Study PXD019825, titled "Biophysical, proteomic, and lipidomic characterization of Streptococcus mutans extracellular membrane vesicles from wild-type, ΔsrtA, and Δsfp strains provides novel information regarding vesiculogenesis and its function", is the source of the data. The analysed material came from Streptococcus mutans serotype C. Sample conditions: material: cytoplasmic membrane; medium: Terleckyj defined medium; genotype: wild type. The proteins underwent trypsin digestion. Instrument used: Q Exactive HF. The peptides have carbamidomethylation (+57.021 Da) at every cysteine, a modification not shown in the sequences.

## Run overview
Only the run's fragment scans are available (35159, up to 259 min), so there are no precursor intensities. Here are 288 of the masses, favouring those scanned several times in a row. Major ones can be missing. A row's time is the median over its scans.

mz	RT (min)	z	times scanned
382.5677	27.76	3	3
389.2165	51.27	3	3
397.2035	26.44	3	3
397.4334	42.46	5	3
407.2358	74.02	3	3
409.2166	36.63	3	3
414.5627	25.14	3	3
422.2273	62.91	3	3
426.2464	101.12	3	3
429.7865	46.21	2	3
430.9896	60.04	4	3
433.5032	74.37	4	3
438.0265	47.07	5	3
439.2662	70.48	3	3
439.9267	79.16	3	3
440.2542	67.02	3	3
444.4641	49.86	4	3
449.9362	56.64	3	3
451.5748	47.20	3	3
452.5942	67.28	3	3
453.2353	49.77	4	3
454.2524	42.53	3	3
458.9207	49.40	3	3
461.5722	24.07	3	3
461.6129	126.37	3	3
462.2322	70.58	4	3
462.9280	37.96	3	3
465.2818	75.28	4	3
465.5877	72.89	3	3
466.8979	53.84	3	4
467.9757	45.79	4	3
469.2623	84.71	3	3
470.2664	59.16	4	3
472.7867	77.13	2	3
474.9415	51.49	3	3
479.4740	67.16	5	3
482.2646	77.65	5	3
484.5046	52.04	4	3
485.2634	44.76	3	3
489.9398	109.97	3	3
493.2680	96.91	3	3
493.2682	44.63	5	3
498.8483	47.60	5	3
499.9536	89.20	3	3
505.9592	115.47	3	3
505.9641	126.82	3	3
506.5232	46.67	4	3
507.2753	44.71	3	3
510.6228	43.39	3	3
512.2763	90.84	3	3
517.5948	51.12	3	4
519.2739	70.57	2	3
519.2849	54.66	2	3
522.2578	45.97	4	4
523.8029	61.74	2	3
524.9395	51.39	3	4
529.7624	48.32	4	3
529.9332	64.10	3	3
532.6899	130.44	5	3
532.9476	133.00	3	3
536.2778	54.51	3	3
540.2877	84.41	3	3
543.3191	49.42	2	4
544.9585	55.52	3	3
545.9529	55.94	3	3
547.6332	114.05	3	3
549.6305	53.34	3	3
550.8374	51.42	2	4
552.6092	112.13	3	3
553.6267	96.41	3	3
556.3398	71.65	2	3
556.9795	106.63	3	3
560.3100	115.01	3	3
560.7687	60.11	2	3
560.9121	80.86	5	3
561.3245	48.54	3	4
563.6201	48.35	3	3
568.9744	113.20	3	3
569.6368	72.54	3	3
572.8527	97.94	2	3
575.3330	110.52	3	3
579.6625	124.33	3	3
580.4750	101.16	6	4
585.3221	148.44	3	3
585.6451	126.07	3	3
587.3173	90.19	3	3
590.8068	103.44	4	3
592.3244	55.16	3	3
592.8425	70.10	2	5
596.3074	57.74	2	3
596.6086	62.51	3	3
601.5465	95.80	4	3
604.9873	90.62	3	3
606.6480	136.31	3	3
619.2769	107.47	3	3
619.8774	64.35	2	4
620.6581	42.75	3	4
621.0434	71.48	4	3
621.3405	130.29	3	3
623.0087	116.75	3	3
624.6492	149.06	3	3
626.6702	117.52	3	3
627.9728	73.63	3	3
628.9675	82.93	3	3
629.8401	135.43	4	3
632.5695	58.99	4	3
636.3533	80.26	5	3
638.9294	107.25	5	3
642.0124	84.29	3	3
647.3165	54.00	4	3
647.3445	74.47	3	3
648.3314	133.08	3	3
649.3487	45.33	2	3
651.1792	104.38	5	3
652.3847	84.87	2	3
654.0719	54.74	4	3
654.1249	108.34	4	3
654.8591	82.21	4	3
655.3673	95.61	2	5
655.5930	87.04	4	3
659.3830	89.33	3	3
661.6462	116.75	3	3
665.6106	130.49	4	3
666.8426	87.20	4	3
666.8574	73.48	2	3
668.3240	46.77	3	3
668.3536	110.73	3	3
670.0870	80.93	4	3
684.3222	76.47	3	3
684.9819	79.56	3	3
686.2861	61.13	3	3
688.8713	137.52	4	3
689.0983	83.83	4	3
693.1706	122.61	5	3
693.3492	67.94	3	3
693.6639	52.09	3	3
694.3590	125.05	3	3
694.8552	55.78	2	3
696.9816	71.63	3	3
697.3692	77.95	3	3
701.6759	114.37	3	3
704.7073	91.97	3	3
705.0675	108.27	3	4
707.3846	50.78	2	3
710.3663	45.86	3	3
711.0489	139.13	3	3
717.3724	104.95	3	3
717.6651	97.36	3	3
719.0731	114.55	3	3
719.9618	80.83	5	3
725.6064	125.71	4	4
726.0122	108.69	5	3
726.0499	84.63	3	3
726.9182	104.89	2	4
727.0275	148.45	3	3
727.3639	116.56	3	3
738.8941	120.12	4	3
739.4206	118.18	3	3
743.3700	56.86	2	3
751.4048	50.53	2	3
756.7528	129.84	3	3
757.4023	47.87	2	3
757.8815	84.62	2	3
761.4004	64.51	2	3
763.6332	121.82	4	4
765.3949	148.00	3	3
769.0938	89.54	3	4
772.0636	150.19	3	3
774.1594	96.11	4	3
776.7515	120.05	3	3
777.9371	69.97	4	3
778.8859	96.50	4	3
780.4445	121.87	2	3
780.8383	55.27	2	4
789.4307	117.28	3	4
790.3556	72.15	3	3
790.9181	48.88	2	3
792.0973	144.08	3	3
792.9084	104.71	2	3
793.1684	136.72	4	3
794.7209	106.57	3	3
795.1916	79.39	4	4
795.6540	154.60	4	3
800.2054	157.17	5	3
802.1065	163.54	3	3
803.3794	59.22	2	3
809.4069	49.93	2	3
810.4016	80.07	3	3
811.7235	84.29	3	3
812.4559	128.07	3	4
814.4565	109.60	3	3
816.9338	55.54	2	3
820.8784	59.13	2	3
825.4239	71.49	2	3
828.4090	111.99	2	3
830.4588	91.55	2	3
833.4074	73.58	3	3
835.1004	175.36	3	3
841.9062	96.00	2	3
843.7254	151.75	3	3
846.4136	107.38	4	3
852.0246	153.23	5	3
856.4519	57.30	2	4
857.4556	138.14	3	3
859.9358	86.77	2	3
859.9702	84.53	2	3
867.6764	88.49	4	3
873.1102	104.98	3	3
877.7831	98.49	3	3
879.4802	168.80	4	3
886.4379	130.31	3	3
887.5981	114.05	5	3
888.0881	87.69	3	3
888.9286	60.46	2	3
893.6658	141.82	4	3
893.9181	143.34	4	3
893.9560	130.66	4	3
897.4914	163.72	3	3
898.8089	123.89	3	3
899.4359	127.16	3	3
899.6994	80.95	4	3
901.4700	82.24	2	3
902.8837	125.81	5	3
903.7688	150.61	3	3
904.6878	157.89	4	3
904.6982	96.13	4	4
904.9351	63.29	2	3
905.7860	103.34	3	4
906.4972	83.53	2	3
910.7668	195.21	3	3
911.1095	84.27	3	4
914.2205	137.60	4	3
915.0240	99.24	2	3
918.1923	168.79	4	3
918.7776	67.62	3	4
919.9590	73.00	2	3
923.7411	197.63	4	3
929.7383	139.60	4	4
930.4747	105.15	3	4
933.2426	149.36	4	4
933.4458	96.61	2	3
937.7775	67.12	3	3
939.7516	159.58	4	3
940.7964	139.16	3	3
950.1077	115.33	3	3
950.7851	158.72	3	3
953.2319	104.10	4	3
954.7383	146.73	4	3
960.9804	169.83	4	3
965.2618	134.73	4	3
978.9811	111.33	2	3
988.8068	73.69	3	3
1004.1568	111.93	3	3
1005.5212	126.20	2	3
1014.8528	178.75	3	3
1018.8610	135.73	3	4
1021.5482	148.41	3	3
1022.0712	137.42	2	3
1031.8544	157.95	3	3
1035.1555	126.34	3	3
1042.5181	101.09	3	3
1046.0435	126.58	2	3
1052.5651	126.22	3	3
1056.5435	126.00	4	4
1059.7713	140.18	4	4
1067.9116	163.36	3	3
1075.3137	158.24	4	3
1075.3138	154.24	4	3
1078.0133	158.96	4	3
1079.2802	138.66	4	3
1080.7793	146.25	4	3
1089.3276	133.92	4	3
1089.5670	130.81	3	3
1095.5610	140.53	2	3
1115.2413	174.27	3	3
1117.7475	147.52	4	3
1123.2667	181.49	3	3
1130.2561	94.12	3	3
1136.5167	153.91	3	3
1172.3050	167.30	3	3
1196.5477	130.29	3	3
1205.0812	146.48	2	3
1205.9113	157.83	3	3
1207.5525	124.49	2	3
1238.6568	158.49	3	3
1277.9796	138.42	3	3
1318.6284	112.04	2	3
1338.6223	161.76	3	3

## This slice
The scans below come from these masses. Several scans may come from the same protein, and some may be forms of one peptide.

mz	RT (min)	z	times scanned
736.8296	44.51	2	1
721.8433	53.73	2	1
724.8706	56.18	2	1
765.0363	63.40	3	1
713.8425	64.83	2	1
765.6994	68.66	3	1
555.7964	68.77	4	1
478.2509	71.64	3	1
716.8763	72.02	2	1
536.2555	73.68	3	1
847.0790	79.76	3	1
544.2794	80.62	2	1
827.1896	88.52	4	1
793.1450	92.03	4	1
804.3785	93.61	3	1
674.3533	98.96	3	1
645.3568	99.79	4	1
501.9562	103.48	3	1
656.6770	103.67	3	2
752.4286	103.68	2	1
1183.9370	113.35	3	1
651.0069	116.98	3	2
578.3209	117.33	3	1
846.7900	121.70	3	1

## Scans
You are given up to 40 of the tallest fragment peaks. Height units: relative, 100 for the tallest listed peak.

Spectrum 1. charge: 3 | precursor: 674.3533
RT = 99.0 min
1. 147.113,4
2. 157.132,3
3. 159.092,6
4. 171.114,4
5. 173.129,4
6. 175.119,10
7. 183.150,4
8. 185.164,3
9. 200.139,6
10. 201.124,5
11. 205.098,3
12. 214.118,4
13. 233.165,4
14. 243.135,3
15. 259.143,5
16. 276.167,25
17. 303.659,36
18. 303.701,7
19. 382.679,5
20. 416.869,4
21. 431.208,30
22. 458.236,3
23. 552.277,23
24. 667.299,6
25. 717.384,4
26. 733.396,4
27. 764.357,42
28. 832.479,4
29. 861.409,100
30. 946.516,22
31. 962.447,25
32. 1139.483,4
Likeliest peptide: FKWGLTVNITPPDFETR (confident, 99%)
Protein: Chromosomal replication initiator protein DnaA (dnaA, Q8DWN9)
Fragment assignments: 159.092: immonium W, 171.114: int(GL), 173.129: int(TV-CO), 175.119: y1, 201.124: int(TV), 214.118: int(VN), 259.143: b2-NH3, 276.167: b2, 382.679: y6++, 431.208: y7++, 458.236: int(WGLT), 552.277: y4, 667.299: y5, 733.396: b6, 764.357: y6, 832.479: b7, 861.409: y7, 946.516: b8, 962.447: y8

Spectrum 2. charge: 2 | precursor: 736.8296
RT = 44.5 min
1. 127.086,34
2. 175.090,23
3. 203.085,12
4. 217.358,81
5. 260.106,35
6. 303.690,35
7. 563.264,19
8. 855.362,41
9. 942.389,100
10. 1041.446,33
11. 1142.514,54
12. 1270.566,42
Likeliest peptide: AMGATVSYEGEAMR (fairly confident, 90%)
Protein: UDP-N-acetylglucosamine 1-carboxyvinyltransferase 2 (murA2, Q8DT24)
Fragment assignments: 175.090: a2, 203.085: b2, 260.106: b3, 563.264: y5, 855.362: y7, 942.389: y8, 1142.514: y10, 1270.566: y12

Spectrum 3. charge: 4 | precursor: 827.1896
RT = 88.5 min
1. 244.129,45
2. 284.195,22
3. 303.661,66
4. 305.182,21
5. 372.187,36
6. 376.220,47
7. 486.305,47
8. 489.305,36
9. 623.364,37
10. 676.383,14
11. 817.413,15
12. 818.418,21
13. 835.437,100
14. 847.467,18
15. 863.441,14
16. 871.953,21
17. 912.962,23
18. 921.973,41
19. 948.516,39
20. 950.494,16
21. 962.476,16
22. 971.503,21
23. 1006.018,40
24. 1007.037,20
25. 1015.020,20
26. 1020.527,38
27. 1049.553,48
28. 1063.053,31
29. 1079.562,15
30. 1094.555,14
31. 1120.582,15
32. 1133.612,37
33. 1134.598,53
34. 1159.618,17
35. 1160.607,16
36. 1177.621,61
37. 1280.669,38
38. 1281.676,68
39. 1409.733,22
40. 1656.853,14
Likeliest peptide: LSTEGKPLKGAHIYMDTVSVGATINTMIAASK at M+1 (fairly confident, 90%)
Protein: UDP-N-acetylglucosamine 1-carboxyvinyltransferase 2 (murA2, Q8DT24)
Fragment assignments: 244.129: int(SVG), 305.182: y3, 376.220: y4, 489.305: y5, 817.413: y8-H2O, 818.418: y8-NH3, 835.437: y8, 912.962: b17-H2O++, 921.973: b17++, 948.516: y9, 971.503: b18++, 1006.018: b19-H2O++, 1015.020: b19++, 1049.553: y10, 1120.582: y11, 1159.618: y12-H2O, 1160.607: y12-NH3, 1177.621: y12

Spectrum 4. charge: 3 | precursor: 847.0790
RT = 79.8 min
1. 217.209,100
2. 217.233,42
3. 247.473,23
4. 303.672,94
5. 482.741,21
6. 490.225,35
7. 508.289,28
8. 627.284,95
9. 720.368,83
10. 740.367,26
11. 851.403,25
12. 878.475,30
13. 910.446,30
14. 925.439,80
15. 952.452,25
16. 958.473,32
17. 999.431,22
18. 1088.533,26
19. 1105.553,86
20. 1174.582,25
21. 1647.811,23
Likeliest peptide: KSLAATQEEFFNTFNALHDNNK (fairly confident, 90%)
Protein: Chromosomal replication initiator protein DnaA (dnaA, Q8DWN9)
Fragment assignments: 490.225: y4, 627.284: y5, 740.367: y6, 925.439: y8, 958.473: b9, 1088.533: b10-NH3, 1105.553: b10

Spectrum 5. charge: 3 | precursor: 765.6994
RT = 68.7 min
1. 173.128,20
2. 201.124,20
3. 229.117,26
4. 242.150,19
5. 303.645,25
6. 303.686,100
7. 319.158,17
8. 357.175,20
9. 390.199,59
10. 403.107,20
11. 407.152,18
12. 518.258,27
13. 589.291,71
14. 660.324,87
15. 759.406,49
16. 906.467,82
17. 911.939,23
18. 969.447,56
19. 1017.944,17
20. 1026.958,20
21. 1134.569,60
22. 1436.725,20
Likeliest peptide: AGIDN[Deamidated]GDDVSSKDIFVAAQAGDK at M+1 (fairly confident, 90%)
Protein: Glucokinase (glk, Q8DVE8)
Fragment assignments: 201.124: int(ID-CO), 229.117: int(ID), 242.150: b3, 319.158: y3, 357.175: b4, 390.199: y4, 403.107: int(DN[Deamidated]GD), 518.258: y5, 589.291: y6, 660.324: y7, 759.406: y8, 906.467: y9, 911.939: y18++, 969.447: y19++, 1017.944: y20-H2O++, 1026.958: y20++, 1134.569: y11, 1436.725: y14

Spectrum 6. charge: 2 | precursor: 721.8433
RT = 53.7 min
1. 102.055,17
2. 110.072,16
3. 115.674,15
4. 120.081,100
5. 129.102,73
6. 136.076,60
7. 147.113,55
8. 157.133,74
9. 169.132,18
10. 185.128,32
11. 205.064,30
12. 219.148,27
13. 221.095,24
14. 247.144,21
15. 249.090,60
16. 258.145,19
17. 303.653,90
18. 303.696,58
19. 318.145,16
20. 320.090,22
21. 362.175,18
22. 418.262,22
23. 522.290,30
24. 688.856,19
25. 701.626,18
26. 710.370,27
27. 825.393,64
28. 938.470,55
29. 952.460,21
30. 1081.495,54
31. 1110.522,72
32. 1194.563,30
Likeliest peptide: M[Oxidation]TIEEDSVFVEK (fairly confident, 90%)
Protein: UDP-N-acetylglucosamine 1-carboxyvinyltransferase 2 (murA2, Q8DT24)
Fragment assignments: 102.055: immonium E, 120.081: immonium F, 129.102: y1-H2O, 147.113: y1, 221.095: a2, 249.090: b2, 258.145: y2-H2O, 362.175: b3, 522.290: y4, 952.460: y8, 1081.495: y9

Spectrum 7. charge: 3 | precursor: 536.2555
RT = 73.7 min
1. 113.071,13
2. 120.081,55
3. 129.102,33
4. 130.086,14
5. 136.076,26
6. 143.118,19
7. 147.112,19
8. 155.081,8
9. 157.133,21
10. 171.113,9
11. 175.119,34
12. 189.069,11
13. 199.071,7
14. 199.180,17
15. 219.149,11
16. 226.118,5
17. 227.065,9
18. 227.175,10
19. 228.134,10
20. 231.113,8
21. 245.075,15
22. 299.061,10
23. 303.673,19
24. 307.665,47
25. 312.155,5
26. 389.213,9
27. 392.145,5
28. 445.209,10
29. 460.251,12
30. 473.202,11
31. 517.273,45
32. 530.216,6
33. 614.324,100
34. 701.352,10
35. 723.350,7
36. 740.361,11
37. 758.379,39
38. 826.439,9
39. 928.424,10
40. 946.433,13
Likeliest peptide: EDFVGIGMGSPGAVDR (confident, 99%)
Protein: Glucokinase (glk, Q8DVE8)
Fragment assignments: 120.081: immonium F, 143.118: int(GI-CO), 155.081: int(PG), 171.113: int(GI), 175.119: y1, 189.069: int(GM), 226.118: int(PGA), 227.065: b2-H2O, 228.134: int(GIG), 245.075: b2, 307.665: y6++, 389.213: y3, 392.145: b3, 445.209: y9++, 460.251: y4, 473.202: b4-H2O, 517.273: y5, 530.216: b5-H2O, 614.324: y6, 701.352: y7, 740.361: y8-H2O, 758.379: y8, 928.424: y10-H2O, 946.433: y10

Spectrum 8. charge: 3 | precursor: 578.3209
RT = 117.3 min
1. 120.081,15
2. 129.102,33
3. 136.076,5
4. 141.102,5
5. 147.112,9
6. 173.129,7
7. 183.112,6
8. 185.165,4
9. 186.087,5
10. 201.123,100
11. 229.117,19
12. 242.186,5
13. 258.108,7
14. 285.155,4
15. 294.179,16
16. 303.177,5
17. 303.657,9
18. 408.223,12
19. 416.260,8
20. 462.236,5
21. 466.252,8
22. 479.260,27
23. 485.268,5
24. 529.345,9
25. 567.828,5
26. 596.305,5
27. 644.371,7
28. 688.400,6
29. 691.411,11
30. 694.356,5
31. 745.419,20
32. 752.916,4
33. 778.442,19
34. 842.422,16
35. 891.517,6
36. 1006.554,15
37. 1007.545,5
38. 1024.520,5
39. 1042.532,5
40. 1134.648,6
Likeliest peptide: DLEGALKDISLVANFK (confident, 99%)
Protein: Chromosomal replication initiator protein DnaA (dnaA, Q8DWN9)
Fragment assignments: 120.081: immonium F, 129.102: y1-H2O, 147.112: y1, 186.087: int(AN), 201.123: a2, 229.117: b2, 242.186: int(LK), 258.108: int(EGA), 285.155: int(VAN), 294.179: y2, 408.223: y3, 462.236: y4-NH3, 479.260: y4, 567.828: y10++, 688.400: y13++, 691.411: y6, 752.916: y14++, 778.442: y7, 842.422: b8, 1006.554: y9, 1024.520: b10-H2O, 1042.532: b10, 1134.648: y10
Probably co-isolated: LTSDFAQNITDILAGR/3 at m/z 578.97, with 303.177: y3, 416.260: y4, 529.345: y5, 644.371: y6, 745.419: y7

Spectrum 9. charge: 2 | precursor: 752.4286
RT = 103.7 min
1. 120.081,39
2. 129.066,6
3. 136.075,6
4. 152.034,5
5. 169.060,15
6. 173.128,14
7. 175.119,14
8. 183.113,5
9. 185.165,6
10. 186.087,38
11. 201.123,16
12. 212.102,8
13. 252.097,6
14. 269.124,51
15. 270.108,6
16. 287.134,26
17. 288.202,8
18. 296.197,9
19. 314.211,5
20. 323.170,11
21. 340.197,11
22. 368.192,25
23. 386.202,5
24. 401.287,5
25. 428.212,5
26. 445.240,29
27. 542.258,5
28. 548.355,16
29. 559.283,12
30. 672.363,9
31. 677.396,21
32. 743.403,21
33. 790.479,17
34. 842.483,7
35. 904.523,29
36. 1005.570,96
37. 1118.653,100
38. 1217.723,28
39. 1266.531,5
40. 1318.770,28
Likeliest peptide: GQTVITNIEFILR (confident, 99%)
Protein: UDP-N-acetylglucosamine 1-carboxyvinyltransferase 2 (murA2, Q8DT24)
Fragment assignments: 120.081: immonium F, 169.060: b2-NH3, 173.128: int(TV-CO), 175.119: y1, 183.113: int(TV-H2O), 186.087: b2, 201.123: int(TV), 269.124: b3-H2O, 270.108: b3-NH3, 287.134: b3, 288.202: y2, 368.192: b4-H2O, 386.202: b4, 401.287: y3, 548.355: y4, 677.396: y5, 790.479: y6, 904.523: y7, 1005.570: y8, 1118.653: y9, 1217.723: y10, 1318.770: y11

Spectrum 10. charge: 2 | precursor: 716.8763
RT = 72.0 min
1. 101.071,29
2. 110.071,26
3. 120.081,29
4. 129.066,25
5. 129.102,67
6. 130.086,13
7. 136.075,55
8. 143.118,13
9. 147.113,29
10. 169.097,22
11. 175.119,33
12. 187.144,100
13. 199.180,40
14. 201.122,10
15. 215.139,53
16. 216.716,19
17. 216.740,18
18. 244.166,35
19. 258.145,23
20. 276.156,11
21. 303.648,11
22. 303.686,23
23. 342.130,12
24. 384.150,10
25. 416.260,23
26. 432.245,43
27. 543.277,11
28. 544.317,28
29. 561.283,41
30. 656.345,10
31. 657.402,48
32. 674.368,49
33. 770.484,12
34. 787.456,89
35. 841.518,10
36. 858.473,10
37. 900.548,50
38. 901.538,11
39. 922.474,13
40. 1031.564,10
Likeliest peptide: GAGTDMIIIEGVEK (fairly confident, 90%)
Protein: UDP-N-acetylglucosamine 1-carboxyvinyltransferase 2 (murA2, Q8DT24)
Fragment assignments: 101.071: a2, 129.066: b2, 129.102: y1-H2O, 130.086: y1-NH3, 147.113: y1, 258.145: y2-H2O, 276.156: y2, 384.150: b5-H2O, 432.245: y4, 543.277: y5-H2O, 561.283: y5, 674.368: y6, 787.456: y7, 900.548: y8

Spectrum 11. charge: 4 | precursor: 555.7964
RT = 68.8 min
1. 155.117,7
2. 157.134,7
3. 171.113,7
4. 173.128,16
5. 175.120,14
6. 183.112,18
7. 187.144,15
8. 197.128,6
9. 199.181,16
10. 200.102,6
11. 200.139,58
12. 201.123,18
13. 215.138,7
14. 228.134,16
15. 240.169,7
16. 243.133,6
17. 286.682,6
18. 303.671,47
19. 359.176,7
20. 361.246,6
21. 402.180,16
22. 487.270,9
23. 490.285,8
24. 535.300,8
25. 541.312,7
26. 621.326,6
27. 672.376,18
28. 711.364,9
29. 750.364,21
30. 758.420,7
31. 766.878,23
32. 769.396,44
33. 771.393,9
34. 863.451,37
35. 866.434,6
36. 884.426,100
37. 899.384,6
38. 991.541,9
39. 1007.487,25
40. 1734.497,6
Likeliest peptide: IKNMLAQDDSLKIEMETIK (fairly confident, 90%)
Protein: Chromosomal replication initiator protein DnaA (dnaA, Q8DWN9)
Fragment assignments: 361.246: y3, 487.270: b4, 490.285: y4, 621.326: y5, 711.364: y12++, 750.364: y6, 766.878: y13-NH3++, 863.451: y7, 991.541: y8

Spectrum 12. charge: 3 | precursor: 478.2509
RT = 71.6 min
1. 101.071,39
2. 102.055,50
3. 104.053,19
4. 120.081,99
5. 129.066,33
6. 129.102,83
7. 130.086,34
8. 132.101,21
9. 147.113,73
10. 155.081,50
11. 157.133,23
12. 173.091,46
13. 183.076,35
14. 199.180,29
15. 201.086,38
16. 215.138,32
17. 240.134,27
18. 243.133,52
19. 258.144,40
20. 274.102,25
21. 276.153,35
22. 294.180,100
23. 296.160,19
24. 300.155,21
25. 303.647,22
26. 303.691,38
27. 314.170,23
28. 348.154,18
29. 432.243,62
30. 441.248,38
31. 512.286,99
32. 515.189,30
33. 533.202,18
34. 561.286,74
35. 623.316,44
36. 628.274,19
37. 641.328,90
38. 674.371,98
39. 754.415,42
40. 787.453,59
Same neutral mass as scan 10, at another charge and at about the same time. The peaks in common include scan 10's b2, y1, y2, y4, y5, y6 and y7.
Likeliest peptide: GAGTDMIIIEGVEK (confident, 99%)
Protein: UDP-N-acetylglucosamine 1-carboxyvinyltransferase 2 (murA2, Q8DT24)
Fragment assignments: 101.071: a2, 102.055: immonium E, 104.053: immonium M, 129.066: b2, 129.102: y1-H2O, 130.086: y1-NH3, 147.113: y1, 258.144: y2-H2O, 274.102: int(GTD), 276.153: y2, 300.155: int(IEG), 432.243: y4, 515.189: b6-H2O, 533.202: b6, 561.286: y5, 628.274: b7-H2O, 674.371: y6, 787.453: y7
Probably co-isolated: EALEAFFK/2 at m/z 477.75, with 201.086: b2, 294.180: y2, 314.170: b3, 441.248: y3, 512.286: y4, 641.328: y5, 754.415: y6

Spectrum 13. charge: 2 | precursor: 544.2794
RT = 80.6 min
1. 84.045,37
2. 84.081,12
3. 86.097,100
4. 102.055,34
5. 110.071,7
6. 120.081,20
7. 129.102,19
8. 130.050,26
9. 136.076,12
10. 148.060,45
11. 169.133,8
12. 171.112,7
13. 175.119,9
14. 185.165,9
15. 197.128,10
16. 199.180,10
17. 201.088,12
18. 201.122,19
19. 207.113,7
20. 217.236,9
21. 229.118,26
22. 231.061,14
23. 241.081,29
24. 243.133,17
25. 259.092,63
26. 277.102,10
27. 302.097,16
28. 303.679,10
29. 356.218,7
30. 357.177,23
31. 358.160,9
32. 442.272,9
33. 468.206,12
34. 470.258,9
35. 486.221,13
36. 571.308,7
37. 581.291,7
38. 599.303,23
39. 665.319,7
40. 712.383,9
Likeliest peptide: LGADIEIVEE (confident, 99%)
Protein: UDP-N-acetylglucosamine 1-carboxyvinyltransferase 2 (murA2, Q8DT24)
Fragment assignments: 84.045: immonium E-H2O, 86.097: immonium L/I, 102.055: immonium E, 130.050: y1-H2O, 148.060: y1, 171.112: b2, 201.122: int(DI-CO), 229.118: int(DI), 243.133: int(IE), 259.092: y2-H2O, 277.102: y2, 356.218: int(IEI), 357.177: b4, 358.160: y3-H2O, 470.258: b5, 571.308: a6, 581.291: b6-H2O, 599.303: b6, 712.383: b7

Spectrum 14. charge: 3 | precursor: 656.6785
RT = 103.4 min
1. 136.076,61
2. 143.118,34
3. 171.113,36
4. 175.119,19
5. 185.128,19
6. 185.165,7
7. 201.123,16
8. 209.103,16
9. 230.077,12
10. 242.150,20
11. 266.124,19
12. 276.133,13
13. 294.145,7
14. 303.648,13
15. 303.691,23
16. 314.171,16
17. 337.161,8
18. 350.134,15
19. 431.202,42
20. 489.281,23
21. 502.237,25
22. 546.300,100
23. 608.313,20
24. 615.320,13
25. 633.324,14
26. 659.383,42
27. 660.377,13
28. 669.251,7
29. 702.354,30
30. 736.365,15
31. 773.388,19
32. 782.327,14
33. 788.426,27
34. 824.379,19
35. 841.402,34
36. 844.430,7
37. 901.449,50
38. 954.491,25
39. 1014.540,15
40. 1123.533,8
Likeliest peptide: IAELGNDAGIIGAASLAHQF (confident, 99%)
Protein: Glucokinase (glk, Q8DVE8)
Fragment assignments: 185.128: b2, 242.150: int(AGI), 276.133: y2-H2O, 294.145: y2, 314.171: b3, 337.161: int(AHQ), 431.202: y3, 502.237: y4, 615.320: y5, 702.354: y6, 773.388: y7, 824.379: b9-NH3, 841.402: b9, 844.430: y8, 901.449: y9, 954.491: b10, 1014.540: y10

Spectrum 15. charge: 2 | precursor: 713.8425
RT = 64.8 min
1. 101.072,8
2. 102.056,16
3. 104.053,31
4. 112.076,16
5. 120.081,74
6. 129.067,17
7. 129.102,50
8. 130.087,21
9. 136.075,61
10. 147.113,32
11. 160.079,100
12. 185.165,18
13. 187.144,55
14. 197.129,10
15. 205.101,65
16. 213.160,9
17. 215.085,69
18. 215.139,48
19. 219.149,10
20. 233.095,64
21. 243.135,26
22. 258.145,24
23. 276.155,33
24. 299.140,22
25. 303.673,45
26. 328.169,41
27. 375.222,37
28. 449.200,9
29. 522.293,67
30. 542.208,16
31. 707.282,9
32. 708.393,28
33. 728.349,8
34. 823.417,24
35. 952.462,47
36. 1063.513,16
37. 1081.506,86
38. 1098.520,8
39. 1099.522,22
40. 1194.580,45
Against scan 6, this peptide measures about 16.00 Da lighter. Shared peaks include scan 6's y1, y4, y8 and y9. Moved by the same mass: that scan's b2 to 233.095.
Likeliest peptide: MTIEEDSVFVEK (confident, 99%)
Protein: UDP-N-acetylglucosamine 1-carboxyvinyltransferase 2 (murA2, Q8DT24)
Fragment assignments: 102.056: immonium E, 104.053: immonium M, 120.081: immonium F, 129.102: y1-H2O, 130.087: y1-NH3, 147.113: y1, 187.144: int(TI-CO), 197.129: int(TI-H2O), 205.101: a2, 215.085: b2-H2O, 215.139: int(TI), 233.095: b2, 243.135: int(IE), 258.145: y2-H2O, 276.155: y2, 328.169: b3-H2O, 375.222: y3, 449.200: int(DSVF), 522.293: y4, 708.393: y6, 823.417: y7, 952.462: y8, 1081.506: y9, 1194.580: y10

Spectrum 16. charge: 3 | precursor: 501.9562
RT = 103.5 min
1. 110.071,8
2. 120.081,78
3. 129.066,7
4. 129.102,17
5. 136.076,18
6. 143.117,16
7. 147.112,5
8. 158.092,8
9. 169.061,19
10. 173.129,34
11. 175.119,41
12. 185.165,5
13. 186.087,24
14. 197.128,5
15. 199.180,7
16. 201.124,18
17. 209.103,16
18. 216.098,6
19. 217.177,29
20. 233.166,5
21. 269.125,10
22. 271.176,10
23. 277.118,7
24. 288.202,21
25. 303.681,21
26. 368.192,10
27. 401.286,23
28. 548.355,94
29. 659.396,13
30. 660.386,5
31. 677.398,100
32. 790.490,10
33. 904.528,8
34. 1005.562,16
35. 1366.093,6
Same neutral mass as scan 9, at another charge and at about the same time. Recurring here: that scan's b2, y1, y2, y3, y4, y5 and y7.
Likeliest peptide: GQTVITNIEFILR (confident, 99%)
Protein: UDP-N-acetylglucosamine 1-carboxyvinyltransferase 2 (murA2, Q8DT24)
Fragment assignments: 120.081: immonium F, 158.092: a2, 169.061: b2-NH3, 173.129: int(TV-CO), 175.119: y1, 186.087: b2, 201.124: int(TV), 216.098: int(TN), 269.125: b3-H2O, 271.176: y2-NH3, 277.118: int(EF), 288.202: y2, 368.192: b4-H2O, 401.286: y3, 548.355: y4, 677.398: y5, 904.528: y7

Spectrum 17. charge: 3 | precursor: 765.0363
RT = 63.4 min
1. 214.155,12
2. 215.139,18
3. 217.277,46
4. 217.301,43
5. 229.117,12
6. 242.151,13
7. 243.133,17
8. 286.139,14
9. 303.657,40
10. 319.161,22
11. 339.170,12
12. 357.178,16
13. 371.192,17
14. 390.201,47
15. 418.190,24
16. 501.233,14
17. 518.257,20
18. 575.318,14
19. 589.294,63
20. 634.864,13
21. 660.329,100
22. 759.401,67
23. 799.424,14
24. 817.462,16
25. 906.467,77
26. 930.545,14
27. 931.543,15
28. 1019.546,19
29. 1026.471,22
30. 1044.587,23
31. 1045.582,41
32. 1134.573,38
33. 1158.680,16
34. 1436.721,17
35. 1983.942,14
Likeliest peptide: AGIDNGDDVSSKDIFVAAQAGDK (confident, 99%)
Protein: Glucokinase (glk, Q8DVE8)
Fragment assignments: 214.155: a3, 229.117: int(ID), 242.151: b3, 286.139: int(GID), 319.161: y3, 339.170: b4-H2O, 357.178: b4, 371.192: y8-H2O++, 390.201: y4, 418.190: int(SSKD), 501.233: y5-NH3, 518.257: y5, 589.294: y6, 660.329: y7, 759.401: y8, 906.467: y9, 1019.546: y10, 1026.471: y20++, 1134.573: y11, 1436.721: y14

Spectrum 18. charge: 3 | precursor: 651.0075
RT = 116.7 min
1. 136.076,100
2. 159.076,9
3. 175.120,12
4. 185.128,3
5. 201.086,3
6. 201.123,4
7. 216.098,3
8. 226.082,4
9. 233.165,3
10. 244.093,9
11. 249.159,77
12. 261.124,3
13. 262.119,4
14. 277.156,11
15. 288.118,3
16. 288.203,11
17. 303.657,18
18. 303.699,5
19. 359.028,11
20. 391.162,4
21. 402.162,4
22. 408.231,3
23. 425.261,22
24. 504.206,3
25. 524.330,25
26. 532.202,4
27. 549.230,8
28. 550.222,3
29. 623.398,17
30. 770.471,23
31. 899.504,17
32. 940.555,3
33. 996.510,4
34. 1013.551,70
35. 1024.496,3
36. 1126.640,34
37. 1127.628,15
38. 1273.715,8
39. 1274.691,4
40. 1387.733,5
Likeliest peptide: YISAENFINEFVVHIR (confident, 99%)
Protein: Chromosomal replication initiator protein DnaA (dnaA, Q8DWN9)
Fragment assignments: 136.076: immonium Y, 159.076: int(SA), 175.120: y1, 201.086: int(AE), 201.123: int(IS), 216.098: int(EN-CO), 226.082: int(EN-H2O), 244.093: int(EN), 249.159: a2, 262.119: int(NF), 277.156: b2, 288.118: int(SAE), 288.203: y2, 391.162: int(ENF), 402.162: int(SAEN), 408.231: y3-NH3, 425.261: y3, 524.330: y4, 623.398: y5, 770.471: y6, 899.504: y7, 996.510: y8-NH3, 1013.551: y8, 1126.640: y9, 1273.715: y10, 1387.733: y11

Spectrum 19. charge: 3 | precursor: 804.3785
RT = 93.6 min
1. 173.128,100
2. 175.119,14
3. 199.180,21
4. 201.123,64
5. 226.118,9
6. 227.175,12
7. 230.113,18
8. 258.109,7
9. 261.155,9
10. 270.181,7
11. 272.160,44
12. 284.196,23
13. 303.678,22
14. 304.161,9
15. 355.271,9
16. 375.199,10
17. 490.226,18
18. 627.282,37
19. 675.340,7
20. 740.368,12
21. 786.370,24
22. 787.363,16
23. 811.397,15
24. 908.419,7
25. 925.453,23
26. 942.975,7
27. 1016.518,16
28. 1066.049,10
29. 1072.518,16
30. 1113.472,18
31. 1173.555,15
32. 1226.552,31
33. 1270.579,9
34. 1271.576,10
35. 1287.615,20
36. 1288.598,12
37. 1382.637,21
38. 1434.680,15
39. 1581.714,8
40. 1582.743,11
Compared with scan 4, the neutral mass is about 128.10 Da lighter. The peaks in common include that scan's y4, y5, y6 and y8.
Likeliest peptide: SLAATQEEFFNTFNALHDNNK (confident, 99%)
Protein: Chromosomal replication initiator protein DnaA (dnaA, Q8DWN9)
Fragment assignments: 173.128: a2, 201.123: b2, 230.113: int(TQ), 258.109: int(QE), 261.155: y2, 272.160: b3, 375.199: y3, 490.226: y4, 627.282: y5, 740.368: y6, 811.397: y7, 908.419: y8-NH3, 925.453: y8, 1072.518: y9, 1173.555: y10, 1270.579: y11-NH3, 1271.576: y11-NH3 isotope, 1287.615: y11, 1434.680: y12, 1582.743: b14-H2O

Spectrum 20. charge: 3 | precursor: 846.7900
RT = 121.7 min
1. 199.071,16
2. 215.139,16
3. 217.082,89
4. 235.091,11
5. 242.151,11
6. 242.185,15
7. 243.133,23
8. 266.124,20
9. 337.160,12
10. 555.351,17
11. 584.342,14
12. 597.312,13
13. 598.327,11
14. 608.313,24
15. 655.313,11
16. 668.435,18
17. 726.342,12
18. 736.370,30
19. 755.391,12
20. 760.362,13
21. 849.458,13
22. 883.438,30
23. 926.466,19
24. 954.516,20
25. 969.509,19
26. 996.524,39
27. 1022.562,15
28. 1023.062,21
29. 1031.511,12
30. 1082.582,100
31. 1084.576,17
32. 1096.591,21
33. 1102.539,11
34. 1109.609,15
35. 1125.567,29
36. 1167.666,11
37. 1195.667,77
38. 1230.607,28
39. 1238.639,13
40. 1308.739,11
Likeliest peptide: IKIAELGNDAGIIGAASLAHQFLES (confident, 99%)
Protein: Glucokinase (glk, Q8DVE8)
Fragment assignments: 215.139: int(EL-CO), 217.082: y2-H2O, 235.091: y2, 242.151: int(AGI), 242.185: b2, 243.133: int(EL), 266.124: int(HQ), 337.160: int(AHQ), 555.351: b5, 598.327: b12++, 668.435: b6, 760.362: y6, 926.466: y8-H2O, 954.516: b9, 1022.562: b21++, 1023.062: b21++ isotope, 1031.511: y9, 1082.582: b11, 1102.539: y10, 1167.666: a12, 1195.667: b12, 1230.607: y12, 1308.739: b13

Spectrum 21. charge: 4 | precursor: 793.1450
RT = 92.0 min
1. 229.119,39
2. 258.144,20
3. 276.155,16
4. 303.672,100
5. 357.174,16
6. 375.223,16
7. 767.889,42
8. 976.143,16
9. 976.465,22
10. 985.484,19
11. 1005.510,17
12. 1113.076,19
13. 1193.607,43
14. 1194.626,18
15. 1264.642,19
Likeliest peptide: AGIDNGDDVSSKDIFVAAQAGDKFANSVVEK at M+2 (tentative, 50%); or AGIDN[Deamidated]GDDVSSKDIFVAAQAGDKFANSVVEK at M+1 (doubtful, 10%)
Protein: Glucokinase (glk, Q8DVE8), if the peptide is right
Fragment assignments (top candidate): 229.119: int(ID), 258.144: y2-H2O, 276.155: y2, 357.174: b4, 375.223: y3, 767.889: y15++, 976.143: y28+++, 1193.607: y11, 1264.642: y12

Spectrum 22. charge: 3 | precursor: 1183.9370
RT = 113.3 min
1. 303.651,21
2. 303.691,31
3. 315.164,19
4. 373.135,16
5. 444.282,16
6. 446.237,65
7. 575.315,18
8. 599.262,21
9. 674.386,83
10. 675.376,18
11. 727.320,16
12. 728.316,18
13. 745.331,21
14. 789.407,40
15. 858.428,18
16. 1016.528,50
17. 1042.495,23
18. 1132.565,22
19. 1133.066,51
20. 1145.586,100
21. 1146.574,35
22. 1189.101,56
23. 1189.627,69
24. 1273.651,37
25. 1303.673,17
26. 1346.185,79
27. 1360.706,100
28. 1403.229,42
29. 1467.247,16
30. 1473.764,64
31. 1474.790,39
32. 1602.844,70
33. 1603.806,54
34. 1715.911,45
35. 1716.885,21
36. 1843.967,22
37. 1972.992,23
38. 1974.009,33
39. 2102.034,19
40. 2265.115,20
Likeliest peptide: no reliable match

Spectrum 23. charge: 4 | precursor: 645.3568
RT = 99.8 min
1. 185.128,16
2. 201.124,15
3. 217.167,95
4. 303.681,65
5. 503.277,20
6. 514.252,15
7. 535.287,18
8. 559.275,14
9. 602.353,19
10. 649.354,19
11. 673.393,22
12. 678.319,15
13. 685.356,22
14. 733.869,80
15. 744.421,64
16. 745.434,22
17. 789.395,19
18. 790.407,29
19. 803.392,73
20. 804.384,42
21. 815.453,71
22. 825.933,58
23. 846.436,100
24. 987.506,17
Likeliest peptide: HQVIPDRIEAGSYIALAAAVGEGIK (fairly confident, 90%)
Protein: UDP-N-acetylglucosamine 1-carboxyvinyltransferase 2 (murA2, Q8DT24)
Fragment assignments: 503.277: y5, 602.353: y6, 673.393: y7, 733.869: b13++, 744.421: y8, 790.407: b14++, 815.453: y9, 825.933: b15++

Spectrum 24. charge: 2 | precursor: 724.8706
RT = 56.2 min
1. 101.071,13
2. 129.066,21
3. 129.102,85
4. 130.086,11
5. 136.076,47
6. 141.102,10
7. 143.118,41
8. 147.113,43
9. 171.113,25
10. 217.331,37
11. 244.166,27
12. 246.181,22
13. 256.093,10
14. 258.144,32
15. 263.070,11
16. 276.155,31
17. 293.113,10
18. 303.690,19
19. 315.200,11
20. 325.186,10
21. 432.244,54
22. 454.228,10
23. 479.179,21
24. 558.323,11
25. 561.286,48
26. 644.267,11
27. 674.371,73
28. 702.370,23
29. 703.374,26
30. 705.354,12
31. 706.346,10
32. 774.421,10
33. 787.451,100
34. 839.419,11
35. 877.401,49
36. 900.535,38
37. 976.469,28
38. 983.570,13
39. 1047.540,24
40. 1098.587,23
Against scan 10, this peptide measures about 15.99 Da heavier. The peaks in common include that scan's b2, y1, y2, y4, y5, y6, y7 and y8.
Likeliest peptide: GAGTDM[Oxidation]IIIEGVEK (confident, 99%)
Protein: UDP-N-acetylglucosamine 1-carboxyvinyltransferase 2 (murA2, Q8DT24)
Fragment assignments: 101.071: a2, 129.066: b2, 129.102: y1-H2O, 130.086: y1-NH3, 147.113: y1, 258.144: y2-H2O, 263.070: int(DM[Oxidation]), 276.155: y2, 432.244: y4, 561.286: y5, 644.267: b7-H2O, 674.371: y6, 787.451: y7, 900.535: y8, 983.570: y9-CH4SO
Probably co-isolated: GLETAVGDEGGFAPK/2 at m/z 724.36, with 171.113: b2, 244.166: y2, 315.200: y3, 705.354: y7, 877.401: y9, 976.469: y10

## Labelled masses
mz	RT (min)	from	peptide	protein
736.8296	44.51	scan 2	AMGATVSYEGEAMR	murA2
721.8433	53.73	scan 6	M[Oxidation]TIEEDSVFVEK	murA2
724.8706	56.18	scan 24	GAGTDM[Oxidation]IIIEGVEK	murA2
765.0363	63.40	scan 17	AGIDNGDDVSSKDIFVAAQAGDK	glk
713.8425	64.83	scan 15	MTIEEDSVFVEK	murA2
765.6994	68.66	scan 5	AGIDN[Deamidated]GDDVSSKDIFVAAQAGDK at M+1	glk
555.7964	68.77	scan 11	IKNMLAQDDSLKIEMETIK	dnaA
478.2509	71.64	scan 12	GAGTDMIIIEGVEK	murA2
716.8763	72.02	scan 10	GAGTDMIIIEGVEK	murA2
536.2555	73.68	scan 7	EDFVGIGMGSPGAVDR	glk
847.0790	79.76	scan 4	KSLAATQEEFFNTFNALHDNNK	dnaA
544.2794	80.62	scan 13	LGADIEIVEE	murA2
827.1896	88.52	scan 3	LSTEGKPLKGAHIYMDTVSVGATINTMIAASK at M+1	murA2
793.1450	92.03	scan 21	AGIDNGDDVSSKDIFVAAQAGDKFANSVVEK at M+2 (uncertain)	glk, if the peptide is right
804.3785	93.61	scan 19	SLAATQEEFFNTFNALHDNNK	dnaA
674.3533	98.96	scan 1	FKWGLTVNITPPDFETR	dnaA
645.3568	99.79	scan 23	HQVIPDRIEAGSYIALAAAVGEGIK	murA2
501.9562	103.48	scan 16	GQTVITNIEFILR	murA2
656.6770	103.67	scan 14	IAELGNDAGIIGAASLAHQF	glk
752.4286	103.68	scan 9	GQTVITNIEFILR	murA2
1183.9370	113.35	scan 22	unlabelled	-
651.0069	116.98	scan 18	YISAENFINEFVVHIR	dnaA
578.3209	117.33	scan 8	DLEGALKDISLVANFK	dnaA
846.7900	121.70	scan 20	IKIAELGNDAGIIGAASLAHQFLES	glk

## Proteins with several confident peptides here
- Scans 1, 4, 8, 11, 18 and 19: 6 peptides of Chromosomal replication initiator protein DnaA (dnaA, Q8DWN9). These scans cover residues 180-195, 223-244, 268-284, 317-332 and 430-448 of its 452 residues.
- Scans 2, 3, 6, 9, 10, 12, 13, 15, 16, 23 and 24: 7 peptides of UDP-N-acetylglucosamine 1-carboxyvinyltransferase 2 (murA2, Q8DT24). These scans cover residues 132-177, 209-222, 228-252, 275-286, 386-398 and 410-419 of its 419 residues.
- Scans 5, 7, 14, 17 and 20: 4 peptides of Glucokinase (glk, Q8DVE8). These scans cover residues 63-78, 213-235 and 299-323 of its 323 residues. Scan 21 may belong here too.